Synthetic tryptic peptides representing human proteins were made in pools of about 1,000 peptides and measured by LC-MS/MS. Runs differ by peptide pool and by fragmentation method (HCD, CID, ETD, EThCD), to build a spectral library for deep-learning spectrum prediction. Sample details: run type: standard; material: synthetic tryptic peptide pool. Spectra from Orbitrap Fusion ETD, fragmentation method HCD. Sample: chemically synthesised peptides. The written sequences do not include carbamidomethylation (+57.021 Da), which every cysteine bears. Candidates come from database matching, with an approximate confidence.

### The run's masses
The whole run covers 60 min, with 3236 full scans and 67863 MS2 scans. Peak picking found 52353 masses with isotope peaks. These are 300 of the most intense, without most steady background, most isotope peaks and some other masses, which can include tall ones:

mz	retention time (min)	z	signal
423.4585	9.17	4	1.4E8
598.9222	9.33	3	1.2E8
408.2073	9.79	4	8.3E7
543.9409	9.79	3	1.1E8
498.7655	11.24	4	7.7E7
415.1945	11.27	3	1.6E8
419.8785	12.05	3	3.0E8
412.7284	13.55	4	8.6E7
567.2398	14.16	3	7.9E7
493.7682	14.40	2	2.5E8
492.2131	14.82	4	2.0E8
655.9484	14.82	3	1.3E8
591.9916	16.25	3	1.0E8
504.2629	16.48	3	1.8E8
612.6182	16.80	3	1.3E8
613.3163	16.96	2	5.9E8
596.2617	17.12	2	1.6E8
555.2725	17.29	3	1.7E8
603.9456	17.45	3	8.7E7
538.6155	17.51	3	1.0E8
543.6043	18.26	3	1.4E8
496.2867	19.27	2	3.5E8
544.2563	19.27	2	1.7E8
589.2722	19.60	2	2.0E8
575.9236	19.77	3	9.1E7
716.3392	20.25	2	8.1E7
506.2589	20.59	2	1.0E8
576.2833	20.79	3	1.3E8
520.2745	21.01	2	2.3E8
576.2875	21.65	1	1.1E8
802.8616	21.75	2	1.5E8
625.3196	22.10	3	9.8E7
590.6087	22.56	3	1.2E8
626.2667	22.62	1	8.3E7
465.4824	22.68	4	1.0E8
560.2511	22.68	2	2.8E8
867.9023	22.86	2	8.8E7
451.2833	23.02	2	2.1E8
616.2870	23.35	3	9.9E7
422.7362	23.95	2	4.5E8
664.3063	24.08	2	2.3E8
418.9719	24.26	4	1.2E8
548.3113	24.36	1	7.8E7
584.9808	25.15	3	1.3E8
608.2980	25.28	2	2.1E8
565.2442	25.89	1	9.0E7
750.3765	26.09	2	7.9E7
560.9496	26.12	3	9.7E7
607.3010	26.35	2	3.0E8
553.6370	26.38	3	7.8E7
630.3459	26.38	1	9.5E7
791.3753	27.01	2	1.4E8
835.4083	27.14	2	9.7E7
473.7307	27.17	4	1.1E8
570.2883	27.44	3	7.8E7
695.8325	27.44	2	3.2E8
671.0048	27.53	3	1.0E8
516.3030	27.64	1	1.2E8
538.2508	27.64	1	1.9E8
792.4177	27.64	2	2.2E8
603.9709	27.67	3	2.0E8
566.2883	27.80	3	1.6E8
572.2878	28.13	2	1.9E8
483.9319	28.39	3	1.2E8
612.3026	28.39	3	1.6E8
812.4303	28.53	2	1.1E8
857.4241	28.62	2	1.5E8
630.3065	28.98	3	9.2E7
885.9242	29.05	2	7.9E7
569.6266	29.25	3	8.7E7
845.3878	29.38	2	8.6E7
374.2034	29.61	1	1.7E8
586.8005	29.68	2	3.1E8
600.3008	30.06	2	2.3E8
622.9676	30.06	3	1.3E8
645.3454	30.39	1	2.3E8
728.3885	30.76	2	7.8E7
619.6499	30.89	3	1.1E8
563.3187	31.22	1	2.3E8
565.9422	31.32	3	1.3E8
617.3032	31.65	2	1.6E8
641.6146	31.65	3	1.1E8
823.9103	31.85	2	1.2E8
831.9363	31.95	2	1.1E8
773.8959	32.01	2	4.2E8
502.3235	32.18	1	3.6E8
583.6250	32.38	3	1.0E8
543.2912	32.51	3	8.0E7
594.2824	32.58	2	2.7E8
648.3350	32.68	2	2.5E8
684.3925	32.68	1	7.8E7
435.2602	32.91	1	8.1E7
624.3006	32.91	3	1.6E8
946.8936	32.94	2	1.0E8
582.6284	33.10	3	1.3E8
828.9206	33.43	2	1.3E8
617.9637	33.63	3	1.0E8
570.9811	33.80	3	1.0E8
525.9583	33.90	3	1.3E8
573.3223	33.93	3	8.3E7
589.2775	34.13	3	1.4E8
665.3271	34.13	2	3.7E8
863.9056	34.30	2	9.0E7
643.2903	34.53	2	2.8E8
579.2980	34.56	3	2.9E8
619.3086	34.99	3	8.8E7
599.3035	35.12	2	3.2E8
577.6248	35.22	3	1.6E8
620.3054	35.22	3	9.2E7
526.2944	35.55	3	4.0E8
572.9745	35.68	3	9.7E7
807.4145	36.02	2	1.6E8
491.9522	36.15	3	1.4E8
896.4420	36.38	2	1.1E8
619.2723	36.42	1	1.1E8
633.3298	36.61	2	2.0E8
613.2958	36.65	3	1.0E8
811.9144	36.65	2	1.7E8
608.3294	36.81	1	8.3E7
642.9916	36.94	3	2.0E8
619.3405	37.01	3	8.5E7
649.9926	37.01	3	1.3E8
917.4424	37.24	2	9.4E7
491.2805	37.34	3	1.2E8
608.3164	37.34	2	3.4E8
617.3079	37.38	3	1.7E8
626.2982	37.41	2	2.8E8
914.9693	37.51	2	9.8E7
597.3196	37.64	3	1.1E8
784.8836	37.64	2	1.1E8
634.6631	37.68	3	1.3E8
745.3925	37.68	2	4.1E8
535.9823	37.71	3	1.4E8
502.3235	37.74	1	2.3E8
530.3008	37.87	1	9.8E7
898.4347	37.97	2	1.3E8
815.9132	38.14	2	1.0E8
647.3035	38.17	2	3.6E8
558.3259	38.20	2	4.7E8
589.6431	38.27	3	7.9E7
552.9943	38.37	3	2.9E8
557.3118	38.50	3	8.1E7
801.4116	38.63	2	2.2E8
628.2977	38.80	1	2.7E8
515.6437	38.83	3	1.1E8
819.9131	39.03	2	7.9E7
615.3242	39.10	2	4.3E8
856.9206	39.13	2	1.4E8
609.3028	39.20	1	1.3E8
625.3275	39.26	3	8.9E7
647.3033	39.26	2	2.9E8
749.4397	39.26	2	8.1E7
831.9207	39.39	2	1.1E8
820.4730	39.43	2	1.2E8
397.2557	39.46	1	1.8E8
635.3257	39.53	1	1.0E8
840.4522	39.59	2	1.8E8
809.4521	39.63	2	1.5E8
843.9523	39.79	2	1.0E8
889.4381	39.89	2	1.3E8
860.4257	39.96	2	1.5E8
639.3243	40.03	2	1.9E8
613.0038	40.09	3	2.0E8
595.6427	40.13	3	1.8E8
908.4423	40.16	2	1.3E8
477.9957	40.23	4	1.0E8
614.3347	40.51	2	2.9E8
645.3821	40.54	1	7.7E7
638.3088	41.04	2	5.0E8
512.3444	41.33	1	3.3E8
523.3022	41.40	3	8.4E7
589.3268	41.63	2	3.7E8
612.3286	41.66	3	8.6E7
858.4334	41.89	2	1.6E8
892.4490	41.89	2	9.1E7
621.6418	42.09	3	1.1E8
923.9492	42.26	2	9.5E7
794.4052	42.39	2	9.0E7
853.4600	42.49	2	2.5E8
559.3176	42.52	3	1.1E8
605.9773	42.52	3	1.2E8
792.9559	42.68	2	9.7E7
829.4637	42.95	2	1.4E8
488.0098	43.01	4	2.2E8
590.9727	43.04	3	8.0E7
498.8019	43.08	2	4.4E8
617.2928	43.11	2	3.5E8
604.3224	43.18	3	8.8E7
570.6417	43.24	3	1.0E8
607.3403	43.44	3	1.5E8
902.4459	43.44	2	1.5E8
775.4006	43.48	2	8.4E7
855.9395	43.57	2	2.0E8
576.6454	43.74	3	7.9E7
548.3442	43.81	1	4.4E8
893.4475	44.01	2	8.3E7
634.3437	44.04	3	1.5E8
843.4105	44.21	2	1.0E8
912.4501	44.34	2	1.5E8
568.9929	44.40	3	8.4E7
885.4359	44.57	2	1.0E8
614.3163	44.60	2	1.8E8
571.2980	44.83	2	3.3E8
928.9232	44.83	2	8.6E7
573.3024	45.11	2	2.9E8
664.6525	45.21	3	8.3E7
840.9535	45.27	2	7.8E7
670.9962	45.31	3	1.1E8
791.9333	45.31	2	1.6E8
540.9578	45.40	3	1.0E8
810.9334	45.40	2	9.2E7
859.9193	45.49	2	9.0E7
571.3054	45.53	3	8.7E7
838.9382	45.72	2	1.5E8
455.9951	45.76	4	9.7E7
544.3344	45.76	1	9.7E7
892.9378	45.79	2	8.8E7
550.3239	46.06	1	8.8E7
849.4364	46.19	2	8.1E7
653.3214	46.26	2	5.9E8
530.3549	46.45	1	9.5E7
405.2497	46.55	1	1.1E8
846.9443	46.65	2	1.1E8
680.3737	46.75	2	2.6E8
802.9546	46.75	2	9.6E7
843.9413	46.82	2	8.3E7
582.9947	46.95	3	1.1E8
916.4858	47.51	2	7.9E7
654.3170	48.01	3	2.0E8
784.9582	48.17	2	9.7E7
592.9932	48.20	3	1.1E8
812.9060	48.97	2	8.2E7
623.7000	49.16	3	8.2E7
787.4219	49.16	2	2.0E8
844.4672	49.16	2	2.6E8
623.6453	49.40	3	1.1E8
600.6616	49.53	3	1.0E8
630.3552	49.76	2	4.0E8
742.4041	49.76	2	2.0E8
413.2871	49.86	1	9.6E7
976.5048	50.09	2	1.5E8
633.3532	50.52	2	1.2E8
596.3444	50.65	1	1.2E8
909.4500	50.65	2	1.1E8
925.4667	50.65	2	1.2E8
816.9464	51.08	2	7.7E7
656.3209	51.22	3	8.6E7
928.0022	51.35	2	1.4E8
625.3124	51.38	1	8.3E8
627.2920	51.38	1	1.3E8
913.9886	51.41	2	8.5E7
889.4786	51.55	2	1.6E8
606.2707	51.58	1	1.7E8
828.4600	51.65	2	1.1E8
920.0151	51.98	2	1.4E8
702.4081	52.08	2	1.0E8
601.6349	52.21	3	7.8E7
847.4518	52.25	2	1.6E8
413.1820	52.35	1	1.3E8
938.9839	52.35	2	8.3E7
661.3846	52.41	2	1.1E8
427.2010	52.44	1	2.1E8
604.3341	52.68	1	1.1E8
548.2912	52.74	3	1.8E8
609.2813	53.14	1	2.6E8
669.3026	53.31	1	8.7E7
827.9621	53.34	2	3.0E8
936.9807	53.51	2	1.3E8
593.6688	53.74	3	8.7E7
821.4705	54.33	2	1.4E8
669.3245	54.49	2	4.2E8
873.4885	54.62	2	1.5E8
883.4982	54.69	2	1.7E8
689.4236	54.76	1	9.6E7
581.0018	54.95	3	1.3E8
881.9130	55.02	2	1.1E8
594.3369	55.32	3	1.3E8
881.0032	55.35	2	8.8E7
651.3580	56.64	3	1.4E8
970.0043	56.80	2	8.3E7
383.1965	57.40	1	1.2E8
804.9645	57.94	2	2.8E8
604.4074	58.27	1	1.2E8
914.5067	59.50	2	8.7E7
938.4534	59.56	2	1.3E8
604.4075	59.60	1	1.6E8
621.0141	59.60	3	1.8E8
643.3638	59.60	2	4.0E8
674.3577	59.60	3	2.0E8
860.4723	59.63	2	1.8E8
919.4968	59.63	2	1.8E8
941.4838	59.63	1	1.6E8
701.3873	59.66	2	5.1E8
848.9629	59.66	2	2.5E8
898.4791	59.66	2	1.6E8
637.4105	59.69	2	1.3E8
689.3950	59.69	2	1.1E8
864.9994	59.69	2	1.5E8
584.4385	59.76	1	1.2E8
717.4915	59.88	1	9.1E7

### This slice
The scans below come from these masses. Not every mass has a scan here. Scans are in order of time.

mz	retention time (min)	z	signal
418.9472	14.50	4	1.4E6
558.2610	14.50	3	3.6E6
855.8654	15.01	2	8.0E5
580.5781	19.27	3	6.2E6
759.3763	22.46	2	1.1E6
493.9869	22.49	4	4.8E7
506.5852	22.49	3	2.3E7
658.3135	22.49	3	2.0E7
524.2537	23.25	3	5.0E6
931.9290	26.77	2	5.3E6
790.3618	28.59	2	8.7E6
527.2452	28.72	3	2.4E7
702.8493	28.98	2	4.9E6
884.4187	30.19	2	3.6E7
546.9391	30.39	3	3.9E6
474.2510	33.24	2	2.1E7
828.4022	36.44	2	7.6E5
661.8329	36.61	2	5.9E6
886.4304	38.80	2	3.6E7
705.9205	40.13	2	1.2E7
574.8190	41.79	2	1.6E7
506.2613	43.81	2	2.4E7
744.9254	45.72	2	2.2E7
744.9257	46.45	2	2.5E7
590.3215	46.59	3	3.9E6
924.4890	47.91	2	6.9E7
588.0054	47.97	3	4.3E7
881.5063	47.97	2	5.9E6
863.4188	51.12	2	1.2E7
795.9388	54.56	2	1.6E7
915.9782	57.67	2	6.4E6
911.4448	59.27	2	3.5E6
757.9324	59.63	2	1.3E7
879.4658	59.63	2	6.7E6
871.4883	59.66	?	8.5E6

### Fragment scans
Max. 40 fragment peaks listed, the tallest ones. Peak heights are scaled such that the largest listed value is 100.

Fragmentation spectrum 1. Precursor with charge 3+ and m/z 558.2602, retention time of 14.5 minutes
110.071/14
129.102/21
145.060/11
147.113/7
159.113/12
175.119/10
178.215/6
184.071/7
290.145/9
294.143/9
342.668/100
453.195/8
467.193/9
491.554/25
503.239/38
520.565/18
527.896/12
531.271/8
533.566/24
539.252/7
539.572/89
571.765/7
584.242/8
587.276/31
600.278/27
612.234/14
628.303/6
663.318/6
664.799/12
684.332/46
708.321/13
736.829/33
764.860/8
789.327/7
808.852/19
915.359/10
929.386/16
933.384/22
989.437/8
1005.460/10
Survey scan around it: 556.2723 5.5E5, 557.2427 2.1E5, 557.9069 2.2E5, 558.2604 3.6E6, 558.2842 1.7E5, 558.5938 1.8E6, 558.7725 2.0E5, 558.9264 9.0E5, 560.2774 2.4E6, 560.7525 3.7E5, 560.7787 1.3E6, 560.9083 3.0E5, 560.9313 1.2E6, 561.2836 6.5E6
ID: ISGSEGHPSHPPAEDR (99%)
Assignments: 175.119 y1, 290.145 y2, 587.276 y5, 294.143 y5++, 684.332 y6, 342.668 y6++, 1005.460 y9, 503.239 y9++, 571.765 y10++, 600.278 y11++, 664.799 y12++, 708.321 y13++, 736.829 y14++, 491.554 y14+++, 520.565 y15+++, 989.437 b10, 145.060 internal-SG, 110.071 immonium H

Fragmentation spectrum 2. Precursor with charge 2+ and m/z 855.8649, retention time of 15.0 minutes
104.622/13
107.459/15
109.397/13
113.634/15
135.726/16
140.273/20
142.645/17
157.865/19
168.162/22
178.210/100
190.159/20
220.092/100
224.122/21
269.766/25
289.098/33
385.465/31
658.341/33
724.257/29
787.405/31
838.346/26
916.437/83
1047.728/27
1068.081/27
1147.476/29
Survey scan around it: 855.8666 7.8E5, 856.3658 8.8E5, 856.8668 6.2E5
ID: KQNSSIEEACQSESN (90%)
Assignments: 220.092 y2, 724.257 y6, 658.341 b6, 787.405 b7, 916.437 b8, 1147.476 b10, 289.098 internal-CQ

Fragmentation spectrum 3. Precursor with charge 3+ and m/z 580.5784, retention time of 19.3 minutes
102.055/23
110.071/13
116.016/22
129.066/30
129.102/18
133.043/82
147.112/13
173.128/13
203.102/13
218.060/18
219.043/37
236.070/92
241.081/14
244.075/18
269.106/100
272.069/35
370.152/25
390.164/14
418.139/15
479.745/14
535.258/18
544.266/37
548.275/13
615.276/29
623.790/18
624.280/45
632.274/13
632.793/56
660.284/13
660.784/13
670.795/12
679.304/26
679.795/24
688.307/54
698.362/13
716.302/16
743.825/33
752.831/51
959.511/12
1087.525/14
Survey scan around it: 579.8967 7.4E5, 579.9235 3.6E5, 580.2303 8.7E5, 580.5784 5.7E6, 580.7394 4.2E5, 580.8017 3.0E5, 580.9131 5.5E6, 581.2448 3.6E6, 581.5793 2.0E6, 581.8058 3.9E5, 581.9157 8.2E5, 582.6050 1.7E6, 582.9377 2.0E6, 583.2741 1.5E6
ID: MHTVKTPYECQECG (99%)
Assignments: 236.070 y2, 269.106 b2, 370.152 b3, 698.362 b6, 479.745 b8++, 1087.525 b9, 544.266 b9++, 624.280 b10++, 688.307 b11++, 752.831 b12++, 218.060 y2-H2O, 535.258 b9-H2O++, 615.276 b10-H2O++, 679.304 b11-H2O++, 679.795 b11-NH3++, 743.825 b12-H2O++, 390.164 internal-PYE, 418.139 internal-ECQ, 102.055 immonium E, 110.071 immonium H, 133.043 immonium C(cam)

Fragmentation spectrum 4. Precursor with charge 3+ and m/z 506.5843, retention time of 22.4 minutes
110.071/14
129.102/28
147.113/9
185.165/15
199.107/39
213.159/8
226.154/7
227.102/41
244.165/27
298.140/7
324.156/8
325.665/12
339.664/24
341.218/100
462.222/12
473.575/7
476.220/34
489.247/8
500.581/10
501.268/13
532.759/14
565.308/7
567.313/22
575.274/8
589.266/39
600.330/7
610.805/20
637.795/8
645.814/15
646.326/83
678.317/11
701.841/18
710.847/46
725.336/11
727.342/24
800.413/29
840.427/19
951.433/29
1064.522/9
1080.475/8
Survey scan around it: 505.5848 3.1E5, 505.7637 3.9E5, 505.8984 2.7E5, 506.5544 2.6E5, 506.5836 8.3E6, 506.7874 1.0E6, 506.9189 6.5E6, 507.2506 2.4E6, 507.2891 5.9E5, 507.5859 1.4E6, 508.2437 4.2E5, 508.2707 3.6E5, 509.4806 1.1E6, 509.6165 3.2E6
ID: PEAGVSHLCPEPPK (99%)
Assignments: 147.113 y1, 244.165 y2, 341.218 y3, 567.313 y5, 727.342 y6, 840.427 y7, 489.247 y8++, 1064.522 y9, 532.759 y9++, 610.805 y11++, 646.326 y12++, 710.847 y13++, 227.102 b2, 298.140 b3, 678.317 b7, 339.664 b7++, 951.433 b9, 476.220 b9++, 589.266 b11++, 637.795 b12++, 129.102 y1-H2O, 226.154 y2-H2O, 701.841 y13-H2O++, 199.107 a2, 500.581 prec-H2O+++, 324.156 internal-PEP, 110.071 immonium H

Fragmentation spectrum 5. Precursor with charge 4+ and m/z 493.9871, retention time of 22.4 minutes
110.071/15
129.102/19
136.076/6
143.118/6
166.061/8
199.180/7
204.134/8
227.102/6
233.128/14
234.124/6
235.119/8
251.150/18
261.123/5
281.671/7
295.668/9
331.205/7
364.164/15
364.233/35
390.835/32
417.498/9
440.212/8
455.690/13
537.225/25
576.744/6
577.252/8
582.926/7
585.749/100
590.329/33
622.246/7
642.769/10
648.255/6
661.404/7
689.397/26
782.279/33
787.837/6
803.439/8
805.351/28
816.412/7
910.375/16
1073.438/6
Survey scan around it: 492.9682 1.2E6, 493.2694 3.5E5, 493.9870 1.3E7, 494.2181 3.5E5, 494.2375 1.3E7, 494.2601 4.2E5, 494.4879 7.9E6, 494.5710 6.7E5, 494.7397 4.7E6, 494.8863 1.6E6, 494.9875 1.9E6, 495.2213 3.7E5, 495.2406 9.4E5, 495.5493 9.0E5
ID: IIHPEVNPYKCEECGK (99%)
Assignments: 204.134 y2, 364.164 y3, 622.246 y5, 782.279 y6, 910.375 y7, 455.690 y7++, 1073.438 y8, 537.225 y8++, 585.749 y9++, 390.835 y9+++, 642.769 y10++, 805.351 y13++, 582.926 y14+++, 364.233 b3, 590.329 b5, 295.668 b5++, 689.397 b6, 803.439 b7, 129.102 y1-H2O, 576.744 y9-H2O++, 199.180 a2, 661.404 a6, 227.102 internal-PE, 233.128 internal-PY-CO, 235.119 internal-HP, 251.150 internal-IH, 261.123 internal-PY, 440.212 internal-PEVN, 110.071 immonium H, 136.076 immonium Y

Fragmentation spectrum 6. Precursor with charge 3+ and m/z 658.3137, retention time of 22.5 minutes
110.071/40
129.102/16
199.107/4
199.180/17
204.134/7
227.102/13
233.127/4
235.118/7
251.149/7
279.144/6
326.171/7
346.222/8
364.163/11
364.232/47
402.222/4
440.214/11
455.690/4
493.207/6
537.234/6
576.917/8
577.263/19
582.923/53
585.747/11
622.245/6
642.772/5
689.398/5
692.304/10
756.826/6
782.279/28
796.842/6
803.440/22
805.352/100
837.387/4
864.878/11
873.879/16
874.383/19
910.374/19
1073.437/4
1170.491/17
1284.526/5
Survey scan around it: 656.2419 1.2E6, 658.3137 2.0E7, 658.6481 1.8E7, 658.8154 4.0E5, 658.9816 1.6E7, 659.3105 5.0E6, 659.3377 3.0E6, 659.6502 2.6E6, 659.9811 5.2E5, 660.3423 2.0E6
The same neutral mass as scan 5, at another charge and at about the same time. Shared peaks include that scan's y6, y7, y7++, y8, y9++, y10++, y13++ and y14+++.
ID: IIHPEVNPYKCEECGK (99%)
Assignments: 204.134 y2, 364.163 y3, 493.207 y4, 622.245 y5, 782.279 y6, 910.374 y7, 455.690 y7++, 1073.437 y8, 1170.491 y9, 585.747 y9++, 1284.526 y10, 642.772 y10++, 692.304 y11++, 756.826 y12++, 805.352 y13++, 537.234 y13+++, 873.879 y14++, 582.923 y14+++, 364.232 b3, 689.398 b6, 803.440 b7, 402.222 b7++, 129.102 y1-H2O, 796.842 y13-NH3++, 864.878 y14-H2O++, 346.222 b3-H2O, 199.180 a2, 199.107 internal-PE-CO, 227.102 internal-PE, 235.118 internal-HP, 251.149 internal-IH, 326.171 internal-PEV, 440.214 internal-PEVN, 110.071 immonium H, 874.383 y14++ isotope

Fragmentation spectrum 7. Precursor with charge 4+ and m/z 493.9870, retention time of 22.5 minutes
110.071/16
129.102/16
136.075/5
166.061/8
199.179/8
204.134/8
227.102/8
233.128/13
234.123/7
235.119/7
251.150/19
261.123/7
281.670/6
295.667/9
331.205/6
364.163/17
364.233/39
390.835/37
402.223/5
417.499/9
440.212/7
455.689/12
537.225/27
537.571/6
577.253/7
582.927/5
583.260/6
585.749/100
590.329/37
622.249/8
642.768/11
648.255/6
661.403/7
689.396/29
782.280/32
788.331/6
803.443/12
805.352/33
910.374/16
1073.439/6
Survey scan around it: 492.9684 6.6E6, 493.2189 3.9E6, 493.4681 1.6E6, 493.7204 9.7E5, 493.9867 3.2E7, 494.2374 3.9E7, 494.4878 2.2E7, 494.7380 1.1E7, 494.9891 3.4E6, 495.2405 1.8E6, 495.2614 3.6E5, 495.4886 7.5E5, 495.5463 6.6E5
The same neutral mass as scan 6, at another charge and at about the same time. Recurring here: that scan's y6, y7, y7++, y8, y9++, y10++, y13++ and y14+++.
ID: IIHPEVNPYKCEECGK (99%)
Assignments: 204.134 y2, 364.163 y3, 622.249 y5, 782.280 y6, 910.374 y7, 455.689 y7++, 1073.439 y8, 537.225 y8++, 585.749 y9++, 390.835 y9+++, 642.768 y10++, 805.352 y13++, 582.927 y14+++, 364.233 b3, 590.329 b5, 295.667 b5++, 689.396 b6, 803.443 b7, 402.223 b7++, 129.102 y1-H2O, 199.179 a2, 661.403 a6, 227.102 internal-PE, 233.128 internal-PY-CO, 235.119 internal-HP, 251.150 internal-IH, 261.123 internal-PY, 440.212 internal-PEVN, 110.071 immonium H, 136.075 immonium Y, 583.260 y14+++ isotope

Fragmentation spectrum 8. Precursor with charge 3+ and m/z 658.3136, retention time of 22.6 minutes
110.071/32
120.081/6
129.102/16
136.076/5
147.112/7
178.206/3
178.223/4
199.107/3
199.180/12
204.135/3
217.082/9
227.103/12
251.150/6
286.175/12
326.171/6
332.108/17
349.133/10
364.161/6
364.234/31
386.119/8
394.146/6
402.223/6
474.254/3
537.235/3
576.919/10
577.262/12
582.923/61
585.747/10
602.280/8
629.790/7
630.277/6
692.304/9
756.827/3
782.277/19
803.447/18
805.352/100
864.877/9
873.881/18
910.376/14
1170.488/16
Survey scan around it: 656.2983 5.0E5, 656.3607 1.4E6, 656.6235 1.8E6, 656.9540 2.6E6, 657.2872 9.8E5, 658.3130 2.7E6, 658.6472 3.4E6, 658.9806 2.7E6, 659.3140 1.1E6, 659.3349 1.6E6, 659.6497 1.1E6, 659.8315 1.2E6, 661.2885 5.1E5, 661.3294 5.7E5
The same neutral mass as scan 7, at another charge and at about the same time. The peaks in common include that scan's b7++, y2, y3, y6, y7, y9++, y13++ and y14+++.
ID: IIHPEVNPYKCEECGK (99%)
Assignments: 147.112 y1, 204.135 y2, 364.161 y3, 782.277 y6, 910.376 y7, 1170.488 y9, 585.747 y9++, 692.304 y11++, 756.827 y12++, 805.352 y13++, 537.235 y13+++, 873.881 y14++, 582.923 y14+++, 364.234 b3, 803.447 b7, 402.223 b7++, 129.102 y1-H2O, 864.877 y14-H2O++, 199.180 a2, 199.107 internal-PE-CO, 227.103 internal-PE, 251.150 internal-IH, 326.171 internal-PEV, 110.071 immonium H, 136.076 immonium Y

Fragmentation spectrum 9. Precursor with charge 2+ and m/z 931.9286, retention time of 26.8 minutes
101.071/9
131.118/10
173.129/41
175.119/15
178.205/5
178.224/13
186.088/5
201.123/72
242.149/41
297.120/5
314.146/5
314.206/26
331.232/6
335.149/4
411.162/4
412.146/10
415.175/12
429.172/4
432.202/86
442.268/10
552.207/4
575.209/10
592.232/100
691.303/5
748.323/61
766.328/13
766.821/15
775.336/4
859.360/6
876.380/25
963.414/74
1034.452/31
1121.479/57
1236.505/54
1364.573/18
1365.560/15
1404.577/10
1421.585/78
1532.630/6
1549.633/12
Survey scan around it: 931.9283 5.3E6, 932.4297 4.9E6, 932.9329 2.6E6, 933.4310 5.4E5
ID: SLLQGQDSASQGVCPCR (99%)
Assignments: 175.119 y1, 335.149 y2, 432.202 y3, 592.232 y4, 691.303 y5, 748.323 y6, 876.380 y7, 963.414 y8, 1034.452 y9, 1121.479 y10, 1236.505 y11, 1364.573 y12, 1421.585 y13, 1549.633 y14, 775.336 y14++, 201.123 b2, 314.206 b3, 442.268 b4, 415.175 y3-NH3, 575.209 y4-NH3, 859.360 y7-NH3, 1404.577 y13-NH3, 1532.630 y14-NH3, 766.328 y14-H2O++, 766.821 y14-NH3++, 173.129 a2, 186.088 internal-QG, 242.149 internal-LQ, 314.146 internal-QGQ, 429.172 internal-QGQD, 101.071 immonium Q, 1365.560 y12 isotope

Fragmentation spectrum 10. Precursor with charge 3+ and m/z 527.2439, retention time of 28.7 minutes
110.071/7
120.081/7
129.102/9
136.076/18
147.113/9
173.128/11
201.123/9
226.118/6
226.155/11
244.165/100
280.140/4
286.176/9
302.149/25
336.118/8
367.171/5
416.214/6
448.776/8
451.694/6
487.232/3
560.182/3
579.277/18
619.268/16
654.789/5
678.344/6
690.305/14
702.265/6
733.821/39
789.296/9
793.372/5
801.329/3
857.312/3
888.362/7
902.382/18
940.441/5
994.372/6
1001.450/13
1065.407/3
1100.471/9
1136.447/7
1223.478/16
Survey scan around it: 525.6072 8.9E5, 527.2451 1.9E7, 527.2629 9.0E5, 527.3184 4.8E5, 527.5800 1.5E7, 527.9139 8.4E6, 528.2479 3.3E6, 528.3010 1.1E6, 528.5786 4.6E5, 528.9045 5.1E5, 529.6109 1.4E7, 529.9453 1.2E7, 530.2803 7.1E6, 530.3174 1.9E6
ID: LSAAHCFDVYGDPK (99%)
Assignments: 147.113 y1, 244.165 y2, 416.214 y4, 579.277 y5, 678.344 y6, 793.372 y7, 940.441 y8, 1100.471 y9, 619.268 y10++, 654.789 y11++, 690.305 y12++, 733.821 y13++, 201.123 b2, 902.382 b8, 451.694 b8++, 1001.450 b9, 129.102 y1-H2O, 226.155 y2-H2O, 173.128 a2, 280.140 internal-AAH, 336.118 internal-YGD, 367.171 internal-SAAH, 110.071 immonium H, 120.081 immonium F, 136.076 immonium Y

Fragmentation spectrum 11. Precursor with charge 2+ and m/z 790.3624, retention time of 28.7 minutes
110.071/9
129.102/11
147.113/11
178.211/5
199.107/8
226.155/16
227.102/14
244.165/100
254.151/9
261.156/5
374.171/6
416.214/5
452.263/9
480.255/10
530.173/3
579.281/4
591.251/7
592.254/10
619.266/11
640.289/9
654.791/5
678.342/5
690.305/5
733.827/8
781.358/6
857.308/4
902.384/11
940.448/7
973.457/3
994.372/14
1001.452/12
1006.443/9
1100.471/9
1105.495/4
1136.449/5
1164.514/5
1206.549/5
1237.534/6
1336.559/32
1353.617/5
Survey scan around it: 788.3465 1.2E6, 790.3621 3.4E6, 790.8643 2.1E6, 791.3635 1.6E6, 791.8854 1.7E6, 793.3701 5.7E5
Same neutral mass as scan 10, at another charge and at about the same time. Recurring here: scan 10's y5, y6, y8, y9, y10++, y11++, y12++ and y13++.
ID: LSAAHCFDVYGDPK (99%)
Assignments: 147.113 y1, 244.165 y2, 416.214 y4, 579.281 y5, 678.342 y6, 940.448 y8, 1100.471 y9, 1237.534 y10, 619.266 y10++, 654.791 y11++, 690.305 y12++, 733.827 y13++, 480.255 b5, 640.289 b6, 902.384 b8, 1001.452 b9, 1164.514 b10, 1336.559 b12, 129.102 y1-H2O, 226.155 y2-H2O, 254.151 b3-H2O, 452.263 a5, 973.457 a9, 781.358 prec-H2O++, 110.071 immonium H

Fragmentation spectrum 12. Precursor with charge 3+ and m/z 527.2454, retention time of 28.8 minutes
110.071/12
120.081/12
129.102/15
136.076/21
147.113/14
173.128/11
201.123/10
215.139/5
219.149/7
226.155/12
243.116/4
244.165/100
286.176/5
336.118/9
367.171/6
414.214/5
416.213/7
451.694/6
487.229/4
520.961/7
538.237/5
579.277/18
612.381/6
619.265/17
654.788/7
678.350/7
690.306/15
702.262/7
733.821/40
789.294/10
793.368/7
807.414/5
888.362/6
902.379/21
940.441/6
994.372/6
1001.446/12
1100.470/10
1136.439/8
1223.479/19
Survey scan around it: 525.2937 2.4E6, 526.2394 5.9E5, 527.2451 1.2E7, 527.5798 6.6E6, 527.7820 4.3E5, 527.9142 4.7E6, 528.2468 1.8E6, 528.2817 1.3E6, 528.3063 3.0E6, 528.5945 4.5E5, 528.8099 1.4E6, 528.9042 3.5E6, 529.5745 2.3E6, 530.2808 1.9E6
Same neutral mass as scan 11, at another charge and at about the same time. The peaks in common include that scan's y5, y6, y8, y9, y10++, y11++, y12++ and y13++.
ID: LSAAHCFDVYGDPK (99%)
Assignments: 147.113 y1, 244.165 y2, 416.213 y4, 579.277 y5, 678.350 y6, 793.368 y7, 940.441 y8, 1100.470 y9, 619.265 y10++, 654.788 y11++, 690.306 y12++, 733.821 y13++, 201.123 b2, 902.379 b8, 451.694 b8++, 1001.446 b9, 129.102 y1-H2O, 226.155 y2-H2O, 173.128 a2, 336.118 internal-YGD, 367.171 internal-SAAH, 110.071 immonium H, 120.081 immonium F, 136.076 immonium Y

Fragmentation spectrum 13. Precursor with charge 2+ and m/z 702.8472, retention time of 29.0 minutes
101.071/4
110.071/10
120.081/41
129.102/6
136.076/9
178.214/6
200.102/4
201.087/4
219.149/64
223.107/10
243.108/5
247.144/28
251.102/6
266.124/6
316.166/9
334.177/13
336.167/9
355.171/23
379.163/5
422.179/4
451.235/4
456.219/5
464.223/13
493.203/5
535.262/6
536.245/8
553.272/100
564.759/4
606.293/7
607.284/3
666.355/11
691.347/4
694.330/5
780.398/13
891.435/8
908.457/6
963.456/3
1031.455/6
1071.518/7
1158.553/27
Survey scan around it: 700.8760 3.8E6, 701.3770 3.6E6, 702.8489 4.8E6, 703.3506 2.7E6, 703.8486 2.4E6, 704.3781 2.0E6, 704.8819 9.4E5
ID: FVSYQNIPTHQA (99%)
Assignments: 355.171 y3, 456.219 y4, 553.272 y5, 666.355 y6, 780.398 y7, 908.457 y8, 1071.518 y9, 1158.553 y10, 247.144 b2, 334.177 b3, 200.102 y2-H2O, 201.087 y2-NH3, 535.262 y5-H2O, 891.435 y8-NH3, 316.166 b3-H2O, 607.284 b5-H2O, 219.149 a2, 694.330 prec-NH3++, 223.107 internal-SY-CO, 243.108 internal-QN, 251.102 internal-SY, 266.124 internal-HQ, 336.167 internal-PTH, 379.163 internal-SYQ, 464.223 internal-PTHQ, 493.203 internal-SYQN, 101.071 immonium Q, 110.071 immonium H, 120.081 immonium F, 136.076 immonium Y

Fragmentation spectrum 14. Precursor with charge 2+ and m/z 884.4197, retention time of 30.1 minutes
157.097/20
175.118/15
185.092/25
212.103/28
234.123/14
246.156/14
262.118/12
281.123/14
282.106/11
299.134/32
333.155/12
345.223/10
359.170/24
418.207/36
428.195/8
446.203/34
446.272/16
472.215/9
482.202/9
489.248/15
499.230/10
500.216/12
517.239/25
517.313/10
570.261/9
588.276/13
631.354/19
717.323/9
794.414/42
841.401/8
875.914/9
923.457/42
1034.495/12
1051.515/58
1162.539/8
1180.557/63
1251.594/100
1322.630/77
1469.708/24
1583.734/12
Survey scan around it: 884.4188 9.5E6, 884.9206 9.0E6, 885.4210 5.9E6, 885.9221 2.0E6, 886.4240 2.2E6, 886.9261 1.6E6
ID: SPNFAAEQEYNATVAR (99%)
Assignments: 175.118 y1, 246.156 y2, 345.223 y3, 446.272 y4, 517.313 y5, 631.354 y6, 794.414 y7, 923.457 y8, 1051.515 y9, 1180.557 y10, 1251.594 y11, 1322.630 y12, 1469.708 y13, 1583.734 y14, 185.092 b2, 299.134 b3, 446.203 b4, 517.239 b5, 588.276 b6, 717.323 b7, 1034.495 y9-NH3, 1162.539 y10-H2O, 281.123 b3-H2O, 282.106 b3-NH3, 428.195 b4-H2O, 499.230 b5-H2O, 500.216 b5-NH3, 570.261 b6-H2O, 157.097 a2, 418.207 a4, 489.248 a5, 212.103 internal-PN, 234.123 internal-NF-CO, 262.118 internal-NF, 333.155 internal-NFA, 359.170 internal-PNF

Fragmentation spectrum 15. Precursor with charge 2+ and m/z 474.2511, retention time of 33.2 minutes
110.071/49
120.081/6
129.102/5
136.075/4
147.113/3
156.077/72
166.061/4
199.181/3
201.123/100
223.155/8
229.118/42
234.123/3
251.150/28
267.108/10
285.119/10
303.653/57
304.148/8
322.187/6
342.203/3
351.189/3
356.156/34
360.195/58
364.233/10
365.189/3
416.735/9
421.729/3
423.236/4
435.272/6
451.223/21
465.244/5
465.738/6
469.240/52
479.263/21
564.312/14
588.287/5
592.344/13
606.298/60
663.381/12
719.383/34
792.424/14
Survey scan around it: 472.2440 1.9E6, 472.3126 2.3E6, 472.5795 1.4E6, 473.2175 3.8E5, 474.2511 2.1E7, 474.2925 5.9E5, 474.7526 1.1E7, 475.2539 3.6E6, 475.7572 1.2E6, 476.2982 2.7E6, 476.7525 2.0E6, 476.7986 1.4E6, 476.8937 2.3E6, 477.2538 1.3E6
ID: DILHLAEH (99%)
Assignments: 156.077 y1, 285.119 y2, 356.156 y3, 469.240 y4, 606.298 y5, 303.653 y5++, 719.383 y6, 360.195 y6++, 416.735 y7++, 229.118 b2, 342.203 b3, 479.263 b4, 592.344 b5, 663.381 b6, 792.424 b7, 267.108 y2-H2O, 451.223 y4-H2O, 588.287 y5-H2O, 351.189 y6-H2O++, 201.123 a2, 465.244 prec-H2O++, 465.738 prec-NH3++, 223.155 internal-LH-CO, 251.150 internal-LH, 322.187 internal-HLA, 364.233 internal-ILH, 435.272 internal-LHLA, 110.071 immonium H

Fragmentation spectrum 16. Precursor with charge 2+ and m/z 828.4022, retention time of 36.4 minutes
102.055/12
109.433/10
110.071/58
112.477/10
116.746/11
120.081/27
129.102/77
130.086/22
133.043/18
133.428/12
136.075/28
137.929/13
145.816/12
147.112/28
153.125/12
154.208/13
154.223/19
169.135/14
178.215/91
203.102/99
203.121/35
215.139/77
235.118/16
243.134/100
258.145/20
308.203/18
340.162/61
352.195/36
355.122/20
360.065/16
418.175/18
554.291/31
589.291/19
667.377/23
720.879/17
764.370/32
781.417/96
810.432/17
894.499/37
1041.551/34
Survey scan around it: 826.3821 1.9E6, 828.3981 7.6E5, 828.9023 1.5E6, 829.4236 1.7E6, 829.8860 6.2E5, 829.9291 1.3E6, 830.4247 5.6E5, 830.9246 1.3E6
ID: LEENEM[Oxidation]INLTLHPS (99%)
Assignments: 203.102 y2, 340.162 y3, 554.291 y5, 667.377 y6, 781.417 y7, 894.499 y8, 1041.551 y9, 243.134 b2, 215.139 a2, 235.118 internal-HP, 352.195 internal-TLH, 102.055 immonium E, 110.071 immonium H

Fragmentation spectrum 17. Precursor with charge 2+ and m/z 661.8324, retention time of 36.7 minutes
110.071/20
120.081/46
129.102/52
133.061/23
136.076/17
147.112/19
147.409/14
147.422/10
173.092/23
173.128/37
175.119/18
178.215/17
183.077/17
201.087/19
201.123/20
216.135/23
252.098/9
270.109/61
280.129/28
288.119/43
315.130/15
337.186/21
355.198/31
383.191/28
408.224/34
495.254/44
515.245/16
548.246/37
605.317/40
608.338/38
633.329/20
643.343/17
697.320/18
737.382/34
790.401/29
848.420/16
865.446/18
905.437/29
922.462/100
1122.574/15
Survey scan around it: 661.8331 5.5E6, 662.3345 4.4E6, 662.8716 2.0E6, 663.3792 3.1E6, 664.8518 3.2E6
ID: EASIGQELSKFN (99%)
Assignments: 133.061 y1, 280.129 y2, 408.224 y3, 495.254 y4, 608.338 y5, 737.382 y6, 865.446 y7, 922.462 y8, 1122.574 y10, 201.087 b2, 288.119 b3, 848.420 y7-NH3, 905.437 y8-NH3, 183.077 b2-H2O, 270.109 b3-H2O, 383.191 b4-H2O, 697.320 b7-H2O, 173.092 a2, 173.128 internal-SI-CO, 201.123 internal-SI, 216.135 internal-SK, 315.130 internal-GQE, 120.081 immonium F

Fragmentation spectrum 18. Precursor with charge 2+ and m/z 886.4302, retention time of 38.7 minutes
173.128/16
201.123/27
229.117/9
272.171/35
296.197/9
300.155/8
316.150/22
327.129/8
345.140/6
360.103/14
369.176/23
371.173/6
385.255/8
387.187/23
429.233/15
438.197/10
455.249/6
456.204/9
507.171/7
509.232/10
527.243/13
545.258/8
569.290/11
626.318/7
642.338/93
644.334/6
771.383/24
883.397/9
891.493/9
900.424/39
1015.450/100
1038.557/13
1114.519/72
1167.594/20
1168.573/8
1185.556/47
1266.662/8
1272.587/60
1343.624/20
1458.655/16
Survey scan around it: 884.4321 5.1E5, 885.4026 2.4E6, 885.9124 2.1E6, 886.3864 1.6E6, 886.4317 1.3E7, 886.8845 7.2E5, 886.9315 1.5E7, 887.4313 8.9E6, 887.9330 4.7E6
ID: LSLDASAVDEEPCLPR (99%)
Assignments: 272.171 y2, 385.255 y3, 642.338 y5, 771.383 y6, 900.424 y7, 1015.450 y8, 1114.519 y9, 1185.556 y10, 1272.587 y11, 1343.624 y12, 1458.655 y13, 201.123 b2, 429.233 b4, 883.397 y7-NH3, 296.197 b3-H2O, 569.290 b6-H2O, 173.128 a2, 229.117 internal-LD, 300.155 internal-LDA, 316.150 internal-SLD, 345.140 internal-DASA, 371.173 internal-PCL, 387.187 internal-SLDA

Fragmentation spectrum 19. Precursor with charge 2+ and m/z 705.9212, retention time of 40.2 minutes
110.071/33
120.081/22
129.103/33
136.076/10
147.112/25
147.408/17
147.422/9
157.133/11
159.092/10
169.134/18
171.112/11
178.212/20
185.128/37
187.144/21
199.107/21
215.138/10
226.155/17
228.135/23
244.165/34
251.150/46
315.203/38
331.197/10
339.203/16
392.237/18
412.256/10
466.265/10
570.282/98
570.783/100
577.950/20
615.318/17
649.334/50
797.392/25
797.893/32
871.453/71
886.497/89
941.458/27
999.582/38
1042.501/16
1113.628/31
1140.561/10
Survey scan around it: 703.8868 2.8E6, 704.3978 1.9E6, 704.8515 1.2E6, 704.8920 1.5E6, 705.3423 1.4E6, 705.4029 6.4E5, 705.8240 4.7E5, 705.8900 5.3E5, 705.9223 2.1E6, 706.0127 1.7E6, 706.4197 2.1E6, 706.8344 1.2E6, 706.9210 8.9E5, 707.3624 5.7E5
ID: AIINLGNSTVIAPK (50%); else ALINLGNSTVIAPK (50%)
I/L variants: identical fragment masses.
Assignments, taking the likeliest candidate: 147.112 y1, 244.165 y2, 315.203 y3, 886.497 y9, 999.582 y10, 1113.628 y11, 185.128 b2, 412.256 b4, 129.103 y1-H2O, 226.155 y2-H2O, 157.133 a2

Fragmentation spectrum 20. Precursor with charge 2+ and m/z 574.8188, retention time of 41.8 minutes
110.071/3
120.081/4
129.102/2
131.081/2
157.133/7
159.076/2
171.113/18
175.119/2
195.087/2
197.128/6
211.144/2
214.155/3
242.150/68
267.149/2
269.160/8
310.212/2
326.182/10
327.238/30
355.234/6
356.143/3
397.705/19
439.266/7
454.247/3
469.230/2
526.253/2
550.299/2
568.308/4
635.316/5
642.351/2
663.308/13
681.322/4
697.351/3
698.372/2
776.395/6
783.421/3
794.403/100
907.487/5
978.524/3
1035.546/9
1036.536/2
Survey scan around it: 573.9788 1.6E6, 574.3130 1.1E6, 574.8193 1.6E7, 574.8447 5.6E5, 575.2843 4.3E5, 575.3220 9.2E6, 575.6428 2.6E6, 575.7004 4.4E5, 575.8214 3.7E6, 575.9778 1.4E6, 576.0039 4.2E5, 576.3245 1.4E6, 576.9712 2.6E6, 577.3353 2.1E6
ID: IGAIPEEIGHL (99%)
Assignments: 269.160 y2, 326.182 y3, 439.266 y4, 568.308 y5, 697.351 y6, 794.403 y7, 397.705 y7++, 907.487 y8, 454.247 y8++, 978.524 y9, 1035.546 y10, 171.113 b2, 242.150 b3, 355.234 b4, 550.299 y5-H2O, 776.395 y7-H2O, 214.155 a3, 327.238 a4, 195.087 internal-GH, 211.144 internal-IP, 356.143 internal-PEE, 469.230 internal-IPEE, 526.253 internal-PEEIG, 663.308 internal-PEEIGH, 110.071 immonium H, 1036.536 y10 isotope

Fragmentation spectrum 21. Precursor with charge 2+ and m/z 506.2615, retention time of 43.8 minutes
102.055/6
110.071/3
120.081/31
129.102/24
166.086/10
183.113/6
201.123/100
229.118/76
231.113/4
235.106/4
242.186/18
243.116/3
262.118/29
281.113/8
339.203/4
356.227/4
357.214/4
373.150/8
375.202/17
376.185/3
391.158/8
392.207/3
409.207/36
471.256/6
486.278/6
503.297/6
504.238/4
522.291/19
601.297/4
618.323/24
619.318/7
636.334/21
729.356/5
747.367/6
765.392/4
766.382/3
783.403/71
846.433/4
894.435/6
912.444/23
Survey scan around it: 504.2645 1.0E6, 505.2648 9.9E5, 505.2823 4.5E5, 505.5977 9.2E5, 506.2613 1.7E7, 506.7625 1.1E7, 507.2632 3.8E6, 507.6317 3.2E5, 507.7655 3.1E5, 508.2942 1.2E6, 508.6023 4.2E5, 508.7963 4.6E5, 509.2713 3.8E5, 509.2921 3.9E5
ID: VEFNLKDF (99%)
Assignments: 166.086 y1, 281.113 y2, 409.207 y3, 522.291 y4, 636.334 y5, 783.403 y6, 392.207 y6++, 912.444 y7, 229.118 b2, 376.185 b3, 846.433 b7, 618.323 y5-H2O, 765.392 y6-H2O, 766.382 y6-NH3, 894.435 y7-H2O, 201.123 a2, 242.186 internal-LK, 262.118 internal-FN, 356.227 internal-NLK, 357.214 internal-LKD, 373.150 internal-EFN-H2O, 375.202 internal-FNL, 391.158 internal-EFN, 471.256 internal-NLKD, 503.297 internal-FNLK, 504.238 internal-EFNL, 102.055 immonium E, 120.081 immonium F, 619.318 y5-H2O isotope

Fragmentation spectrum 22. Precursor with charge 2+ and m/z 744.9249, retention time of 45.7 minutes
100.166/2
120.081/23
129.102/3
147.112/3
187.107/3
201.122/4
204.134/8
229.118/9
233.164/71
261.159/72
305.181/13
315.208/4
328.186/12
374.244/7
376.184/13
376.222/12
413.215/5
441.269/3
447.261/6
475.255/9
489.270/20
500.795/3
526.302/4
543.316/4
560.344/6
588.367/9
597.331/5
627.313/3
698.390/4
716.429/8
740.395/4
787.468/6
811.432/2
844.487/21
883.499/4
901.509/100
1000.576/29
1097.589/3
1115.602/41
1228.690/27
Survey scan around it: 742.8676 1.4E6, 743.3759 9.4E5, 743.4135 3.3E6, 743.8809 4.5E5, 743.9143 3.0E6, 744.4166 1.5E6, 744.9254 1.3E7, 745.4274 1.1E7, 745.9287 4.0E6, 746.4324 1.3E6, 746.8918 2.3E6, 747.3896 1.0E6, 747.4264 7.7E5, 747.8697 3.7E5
ID: FLLDVGGAQVLATGK (99%)
Assignments: 147.112 y1, 204.134 y2, 305.181 y3, 376.222 y4, 588.367 y6, 716.429 y7, 787.468 y8, 844.487 y9, 500.795 y11++, 1115.602 y12, 1228.690 y13, 261.159 b2, 374.244 b3, 489.270 b4, 129.102 y1-H2O, 187.107 y2-NH3, 1097.589 y12-H2O, 233.164 a2, 201.122 internal-LD-CO, 229.118 internal-LD, 328.186 internal-LDV, 441.269 internal-LLDV, 120.081 immonium F

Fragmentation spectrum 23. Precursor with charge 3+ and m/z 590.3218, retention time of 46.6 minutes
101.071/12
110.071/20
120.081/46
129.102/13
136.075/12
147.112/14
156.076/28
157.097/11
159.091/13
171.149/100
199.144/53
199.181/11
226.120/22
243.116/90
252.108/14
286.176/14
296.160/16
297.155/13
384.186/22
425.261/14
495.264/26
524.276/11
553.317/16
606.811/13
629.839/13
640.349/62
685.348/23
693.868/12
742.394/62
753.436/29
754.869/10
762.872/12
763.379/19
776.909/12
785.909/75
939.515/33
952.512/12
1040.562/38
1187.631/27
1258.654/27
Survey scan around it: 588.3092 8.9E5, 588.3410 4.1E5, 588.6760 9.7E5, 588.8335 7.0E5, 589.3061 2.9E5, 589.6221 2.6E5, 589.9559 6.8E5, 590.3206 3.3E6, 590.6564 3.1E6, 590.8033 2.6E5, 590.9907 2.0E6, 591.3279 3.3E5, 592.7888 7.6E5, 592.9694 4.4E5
ID: VVSPQAFTWLSQLRH (99%)
Assignments: 156.076 y1, 425.261 y3, 553.317 y4, 640.349 y5, 753.436 y6, 939.515 y7, 1040.562 y8, 1187.631 y9, 629.839 y10++, 693.868 y11++, 742.394 y12++, 495.264 y12+++, 785.909 y13++, 524.276 y13+++, 199.144 b2, 286.176 b3, 685.348 y11-NH3++, 776.909 y13-H2O++, 171.149 a2, 226.120 internal-PQ, 297.155 internal-PQA, 384.186 internal-SPQA, 101.071 immonium Q, 110.071 immonium H, 120.081 immonium F, 159.091 immonium W

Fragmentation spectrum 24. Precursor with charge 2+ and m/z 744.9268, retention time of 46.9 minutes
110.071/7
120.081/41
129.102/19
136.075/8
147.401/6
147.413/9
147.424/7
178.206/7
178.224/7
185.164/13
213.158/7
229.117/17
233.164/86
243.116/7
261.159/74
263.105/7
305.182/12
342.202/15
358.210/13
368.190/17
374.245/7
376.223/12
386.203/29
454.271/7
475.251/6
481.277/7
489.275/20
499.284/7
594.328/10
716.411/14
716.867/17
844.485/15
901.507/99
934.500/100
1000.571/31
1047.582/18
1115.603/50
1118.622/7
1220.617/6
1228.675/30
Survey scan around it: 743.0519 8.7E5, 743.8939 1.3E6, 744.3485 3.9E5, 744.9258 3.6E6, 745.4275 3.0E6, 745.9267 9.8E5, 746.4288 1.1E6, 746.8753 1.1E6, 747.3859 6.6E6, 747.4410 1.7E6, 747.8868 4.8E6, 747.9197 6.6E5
Same precursor as scan 22. The peaks in common include scan 22's b2, b3, b4, y3, y4, y9, y12 and y13.
ID: FLLDVGGAQVLATGK (99%)
Assignments: 305.182 y3, 376.223 y4, 716.411 y7, 844.485 y9, 1115.603 y12, 1228.675 y13, 261.159 b2, 374.245 b3, 489.275 b4, 901.507 b9, 1000.571 b10, 129.102 y1-H2O, 358.210 y4-H2O, 233.164 a2, 185.164 internal-VL-CO, 213.158 internal-VL, 229.117 internal-LD, 342.202 internal-LLD, 120.081 immonium F

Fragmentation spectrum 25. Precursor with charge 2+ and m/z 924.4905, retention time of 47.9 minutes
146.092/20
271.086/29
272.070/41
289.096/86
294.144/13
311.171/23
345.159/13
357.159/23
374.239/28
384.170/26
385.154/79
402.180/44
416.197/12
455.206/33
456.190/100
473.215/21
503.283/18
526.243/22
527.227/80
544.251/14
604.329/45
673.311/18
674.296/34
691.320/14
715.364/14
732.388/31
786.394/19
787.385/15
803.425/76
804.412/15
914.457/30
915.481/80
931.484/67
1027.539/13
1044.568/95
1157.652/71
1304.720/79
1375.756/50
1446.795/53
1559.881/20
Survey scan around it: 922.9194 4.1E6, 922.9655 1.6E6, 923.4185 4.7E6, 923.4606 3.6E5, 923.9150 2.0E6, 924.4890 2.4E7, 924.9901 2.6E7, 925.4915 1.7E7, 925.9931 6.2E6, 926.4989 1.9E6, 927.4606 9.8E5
ID: QCIAAFLLQAQTENIK (99%)
Assignments: 374.239 y3, 503.283 y4, 604.329 y5, 732.388 y6, 803.425 y7, 931.484 y8, 1044.568 y9, 1157.652 y10, 1304.720 y11, 1375.756 y12, 1446.795 y13, 1559.881 y14, 289.096 b2, 402.180 b3, 473.215 b4, 544.251 b5, 691.320 b6, 804.412 b7, 715.364 y6-NH3, 914.457 y8-NH3, 271.086 b2-H2O, 272.070 b2-NH3, 384.170 b3-H2O, 385.154 b3-NH3, 455.206 b4-H2O, 456.190 b4-NH3, 526.243 b5-H2O, 527.227 b5-NH3, 673.311 b6-H2O, 674.296 b6-NH3, 786.394 b7-H2O, 787.385 b7-NH3, 1027.539 b9-H2O, 915.481 prec-H2O++, 345.159 internal-CIA, 416.197 internal-CIAA

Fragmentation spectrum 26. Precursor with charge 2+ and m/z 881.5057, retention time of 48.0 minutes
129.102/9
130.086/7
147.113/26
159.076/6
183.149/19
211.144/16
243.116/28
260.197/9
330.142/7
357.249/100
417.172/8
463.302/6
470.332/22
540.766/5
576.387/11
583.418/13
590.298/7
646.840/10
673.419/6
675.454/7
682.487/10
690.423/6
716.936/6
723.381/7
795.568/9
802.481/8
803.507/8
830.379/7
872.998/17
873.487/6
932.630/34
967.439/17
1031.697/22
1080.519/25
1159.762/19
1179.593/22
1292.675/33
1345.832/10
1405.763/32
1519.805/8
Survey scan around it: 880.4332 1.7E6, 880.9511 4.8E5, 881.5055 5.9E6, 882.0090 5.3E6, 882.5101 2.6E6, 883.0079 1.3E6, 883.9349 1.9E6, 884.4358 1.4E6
ID: TGGNSWQVHLVLLPIK (99%)
Assignments: 147.113 y1, 260.197 y2, 357.249 y3, 470.332 y4, 583.418 y5, 682.487 y6, 795.568 y7, 932.630 y8, 1031.697 y9, 1159.762 y10, 1345.832 y11, 673.419 y11++, 716.936 y12++, 159.076 b2, 330.142 b4, 417.172 b5, 830.379 b8, 967.439 b9, 1080.519 b10, 540.766 b10++, 1179.593 b11, 590.298 b11++, 1292.675 b12, 646.840 b12++, 1405.763 b13, 129.102 y1-H2O, 130.086 y1-NH3, 872.998 prec-NH3++, 183.149 internal-LP-CO, 211.144 internal-LP, 463.302 internal-HLVL, 873.487 prec-NH3++ isotope

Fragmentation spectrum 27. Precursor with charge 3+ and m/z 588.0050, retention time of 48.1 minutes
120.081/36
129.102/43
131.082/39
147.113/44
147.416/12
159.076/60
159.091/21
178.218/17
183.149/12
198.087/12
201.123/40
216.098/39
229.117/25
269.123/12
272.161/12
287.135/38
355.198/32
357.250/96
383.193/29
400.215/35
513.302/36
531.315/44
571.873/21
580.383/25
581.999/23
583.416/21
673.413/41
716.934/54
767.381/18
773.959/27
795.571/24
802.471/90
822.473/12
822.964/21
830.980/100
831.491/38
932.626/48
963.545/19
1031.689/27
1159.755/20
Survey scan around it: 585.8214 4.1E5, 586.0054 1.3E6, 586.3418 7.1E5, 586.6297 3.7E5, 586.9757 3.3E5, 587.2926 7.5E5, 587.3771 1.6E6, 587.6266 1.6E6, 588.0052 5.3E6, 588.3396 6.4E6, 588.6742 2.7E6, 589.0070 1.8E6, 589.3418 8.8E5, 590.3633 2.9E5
The same neutral mass as scan 26, in a different charge state and at about the same time. The peaks in common include that scan's y3, y5, y7, y8, y9, y10, y11++ and y12++.
ID: TGGNSWQVHLVLLPIK (99%)
Assignments: 147.113 y1, 357.250 y3, 583.416 y5, 795.571 y7, 932.626 y8, 1031.689 y9, 1159.755 y10, 580.383 y10++, 673.413 y11++, 716.934 y12++, 773.959 y13++, 802.471 y14++, 830.980 y15++, 159.076 b2, 216.098 b3, 129.102 y1-H2O, 571.873 y10-NH3++, 822.473 y15-NH3++, 198.087 b3-H2O, 131.082 a2, 581.999 prec-H2O+++, 159.091 immonium W, 822.964 y15-NH3++ isotope, 831.491 y15++ isotope

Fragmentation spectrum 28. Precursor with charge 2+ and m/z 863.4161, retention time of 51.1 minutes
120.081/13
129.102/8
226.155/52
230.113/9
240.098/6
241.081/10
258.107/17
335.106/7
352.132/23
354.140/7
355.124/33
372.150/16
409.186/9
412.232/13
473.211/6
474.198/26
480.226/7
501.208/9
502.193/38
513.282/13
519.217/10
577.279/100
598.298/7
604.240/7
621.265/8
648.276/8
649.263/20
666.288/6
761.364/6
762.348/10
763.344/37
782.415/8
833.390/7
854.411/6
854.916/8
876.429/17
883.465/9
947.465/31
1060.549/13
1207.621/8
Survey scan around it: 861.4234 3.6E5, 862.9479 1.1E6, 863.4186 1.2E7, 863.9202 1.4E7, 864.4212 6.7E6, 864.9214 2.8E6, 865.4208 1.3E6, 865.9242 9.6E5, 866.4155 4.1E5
ID: QENFFIALGEPKWM[Oxidation] (98%)
Assignments: 352.132 y2, 480.226 y3, 577.279 y4, 763.344 y6, 876.429 y7, 947.465 y8, 1060.549 y9, 1207.621 y10, 258.107 b2, 372.150 b3, 519.217 b4, 666.288 b5, 513.282 y4-CH4SO, 883.465 y8-CH4SO, 240.098 b2-H2O, 241.081 b2-NH3, 354.140 b3-H2O, 355.124 b3-NH3, 501.208 b4-H2O, 502.193 b4-NH3, 648.276 b5-H2O, 649.263 b5-NH3, 761.364 b6-H2O, 762.348 b6-NH3, 833.390 b7-NH3, 230.113 a2, 854.411 prec-H2O++, 226.155 internal-PK, 409.186 internal-NFF, 412.232 internal-PKW, 120.081 immonium F, 854.916 prec-H2O++ isotope

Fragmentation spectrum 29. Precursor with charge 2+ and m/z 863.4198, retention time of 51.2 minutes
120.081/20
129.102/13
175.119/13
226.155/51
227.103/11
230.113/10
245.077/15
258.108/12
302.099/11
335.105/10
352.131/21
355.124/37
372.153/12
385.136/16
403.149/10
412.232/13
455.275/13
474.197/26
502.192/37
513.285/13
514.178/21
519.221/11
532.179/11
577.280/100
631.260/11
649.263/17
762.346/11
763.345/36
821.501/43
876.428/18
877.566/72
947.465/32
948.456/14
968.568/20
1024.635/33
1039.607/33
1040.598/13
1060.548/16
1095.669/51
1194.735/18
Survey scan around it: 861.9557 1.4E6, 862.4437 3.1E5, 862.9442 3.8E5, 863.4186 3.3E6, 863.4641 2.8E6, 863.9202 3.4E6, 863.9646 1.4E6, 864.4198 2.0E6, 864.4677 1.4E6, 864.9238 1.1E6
The same precursor as scan 28 and at about the same time. Shared peaks include that scan's b3, b4, y2, y4, y6, y7, y8 and y9.
ID: QENFFIALGEPKWM[Oxidation] (80%); else QENFFIALGEPKW[Oxidation]M (20%)
The fragments leave the site open.
Assignments, taking the likeliest candidate: 352.131 y2, 577.280 y4, 763.345 y6, 876.428 y7, 947.465 y8, 1060.548 y9, 258.108 b2, 372.153 b3, 519.221 b4, 513.285 y4-CH4SO, 355.124 b3-NH3, 502.192 b4-NH3, 649.263 b5-NH3, 762.346 b6-NH3, 230.113 a2, 226.155 internal-PK, 227.103 internal-EP, 412.232 internal-PKW, 120.081 immonium F, 948.456 y8 isotope

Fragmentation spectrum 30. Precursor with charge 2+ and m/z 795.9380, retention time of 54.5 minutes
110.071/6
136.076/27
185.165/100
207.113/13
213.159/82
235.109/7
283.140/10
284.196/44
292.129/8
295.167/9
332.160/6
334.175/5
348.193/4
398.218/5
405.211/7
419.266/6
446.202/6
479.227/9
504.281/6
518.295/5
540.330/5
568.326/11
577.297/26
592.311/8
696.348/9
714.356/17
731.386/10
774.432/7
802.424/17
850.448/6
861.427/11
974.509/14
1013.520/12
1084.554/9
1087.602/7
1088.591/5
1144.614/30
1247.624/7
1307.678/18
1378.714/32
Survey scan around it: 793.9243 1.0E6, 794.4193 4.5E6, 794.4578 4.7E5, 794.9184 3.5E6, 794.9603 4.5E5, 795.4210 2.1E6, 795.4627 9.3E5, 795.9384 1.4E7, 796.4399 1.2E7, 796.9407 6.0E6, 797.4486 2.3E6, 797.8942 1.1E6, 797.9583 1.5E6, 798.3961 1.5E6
ID: VIAYGLLFHPNAYL (99%)
Assignments: 295.167 y2, 577.297 y5, 714.356 y6, 861.427 y7, 974.509 y8, 1087.602 y9, 1144.614 y10, 1307.678 y11, 1378.714 y12, 213.159 b2, 284.196 b3, 504.281 b5, 348.193 y3-H2O, 185.165 a2, 207.113 internal-AY-CO, 235.109 internal-AY, 283.140 internal-PNA, 292.129 internal-AYG, 334.175 internal-YGL, 398.218 internal-LFH, 405.211 internal-IAYG, 446.202 internal-PNAY, 110.071 immonium H, 136.076 immonium Y, 1088.591 y9 isotope

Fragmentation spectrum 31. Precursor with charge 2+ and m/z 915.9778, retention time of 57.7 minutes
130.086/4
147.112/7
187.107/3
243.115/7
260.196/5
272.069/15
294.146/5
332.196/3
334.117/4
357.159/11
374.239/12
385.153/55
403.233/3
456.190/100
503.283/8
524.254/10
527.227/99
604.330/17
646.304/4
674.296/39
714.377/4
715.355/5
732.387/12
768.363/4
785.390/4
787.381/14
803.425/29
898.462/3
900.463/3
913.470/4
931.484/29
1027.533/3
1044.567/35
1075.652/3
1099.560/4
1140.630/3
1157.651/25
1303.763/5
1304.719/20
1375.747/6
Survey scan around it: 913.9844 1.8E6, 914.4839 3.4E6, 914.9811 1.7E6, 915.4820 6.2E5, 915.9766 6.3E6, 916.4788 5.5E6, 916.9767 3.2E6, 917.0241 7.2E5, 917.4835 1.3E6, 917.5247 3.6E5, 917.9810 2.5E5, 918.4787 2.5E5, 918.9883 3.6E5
Against scan 25, the neutral mass is about 17.03 Da lighter. Shared peaks include that scan's y5, y6, y7, y8, y9, y10, y11 and y12. Shifted by that mass: scan 25's b2 to 272.069, b3 to 385.153, b4 to 456.190, b5 to 527.227, b6 to 674.296.
ID: [Gln->pyro-Glu]-QCIAAFLLQAQTENIK (99%)
Assignments: 147.112 y1, 260.196 y2, 374.239 y3, 503.283 y4, 604.330 y5, 732.387 y6, 803.425 y7, 931.484 y8, 1044.567 y9, 1157.651 y10, 1304.719 y11, 1375.747 y12, 272.069 b2, 385.153 b3, 456.190 b4, 527.227 b5, 674.296 b6, 787.381 b7, 900.463 b8, 1099.560 b10, 130.086 y1-NH3, 714.377 y6-H2O, 715.355 y6-NH3, 913.470 y8-H2O, 1027.533 y9-NH3, 1140.630 y10-NH3, 357.159 a3, 646.304 a6, 332.196 internal-AFL, 403.233 internal-IAAF

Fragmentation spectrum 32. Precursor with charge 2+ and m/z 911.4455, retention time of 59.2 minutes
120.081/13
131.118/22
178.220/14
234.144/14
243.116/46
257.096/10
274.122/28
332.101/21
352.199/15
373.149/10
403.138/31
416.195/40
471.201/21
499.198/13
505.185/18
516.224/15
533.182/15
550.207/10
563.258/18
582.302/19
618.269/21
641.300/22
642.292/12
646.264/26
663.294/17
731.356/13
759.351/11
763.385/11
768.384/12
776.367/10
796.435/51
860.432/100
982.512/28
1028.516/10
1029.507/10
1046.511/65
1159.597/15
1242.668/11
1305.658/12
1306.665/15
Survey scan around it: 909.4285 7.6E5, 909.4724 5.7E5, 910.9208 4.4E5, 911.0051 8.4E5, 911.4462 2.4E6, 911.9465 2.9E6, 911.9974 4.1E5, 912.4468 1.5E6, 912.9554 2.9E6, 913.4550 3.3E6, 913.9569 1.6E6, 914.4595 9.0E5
ID: LCGNAFIWPSLFHM[Oxidation]L (99%)
Assignments: 416.195 y3, 563.258 y4, 763.385 y6, 860.432 y7, 1046.511 y8, 1159.597 y9, 1306.665 y10, 274.122 b2, 516.224 b5, 663.294 b6, 776.367 b7, 352.199 y3-CH4SO, 796.435 y7-CH4SO, 982.512 y8-CH4SO, 1242.668 y10-CH4SO, 499.198 b5-NH3, 646.264 b6-NH3, 759.351 b7-NH3, 332.101 internal-CGN, 403.138 internal-CGNA, 582.302 internal-PSLFH, 120.081 immonium F

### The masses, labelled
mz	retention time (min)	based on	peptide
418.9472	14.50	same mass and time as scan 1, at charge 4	ISGSEGHPSHPPAEDR
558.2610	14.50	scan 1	ISGSEGHPSHPPAEDR
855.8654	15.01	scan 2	KQNSSIEEACQSESN
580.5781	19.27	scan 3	MHTVKTPYECQECG
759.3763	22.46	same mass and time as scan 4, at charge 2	PEAGVSHLCPEPPK
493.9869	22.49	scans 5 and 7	IIHPEVNPYKCEECGK
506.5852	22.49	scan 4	PEAGVSHLCPEPPK
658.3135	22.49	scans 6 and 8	IIHPEVNPYKCEECGK
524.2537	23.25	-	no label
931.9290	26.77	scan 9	SLLQGQDSASQGVCPCR
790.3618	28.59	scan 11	LSAAHCFDVYGDPK
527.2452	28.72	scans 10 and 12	LSAAHCFDVYGDPK
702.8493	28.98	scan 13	FVSYQNIPTHQA
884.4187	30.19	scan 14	SPNFAAEQEYNATVAR
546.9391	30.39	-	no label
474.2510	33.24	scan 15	DILHLAEH
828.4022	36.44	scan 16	LEENEM[Oxidation]INLTLHPS
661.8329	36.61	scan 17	EASIGQELSKFN
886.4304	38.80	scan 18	LSLDASAVDEEPCLPR
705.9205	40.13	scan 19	AIINLGNSTVIAPK (I or L uncertain)
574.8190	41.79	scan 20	IGAIPEEIGHL
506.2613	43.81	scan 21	VEFNLKDF
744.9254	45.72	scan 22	FLLDVGGAQVLATGK
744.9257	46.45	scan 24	FLLDVGGAQVLATGK
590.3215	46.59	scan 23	VVSPQAFTWLSQLRH
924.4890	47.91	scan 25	QCIAAFLLQAQTENIK
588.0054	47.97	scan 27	TGGNSWQVHLVLLPIK
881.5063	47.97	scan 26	TGGNSWQVHLVLLPIK
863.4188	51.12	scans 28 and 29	QENFFIALGEPKWM[Oxidation]
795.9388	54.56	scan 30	VIAYGLLFHPNAYL
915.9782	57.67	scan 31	[Gln->pyro-Glu]-QCIAAFLLQAQTENIK
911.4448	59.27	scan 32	LCGNAFIWPSLFHM[Oxidation]L
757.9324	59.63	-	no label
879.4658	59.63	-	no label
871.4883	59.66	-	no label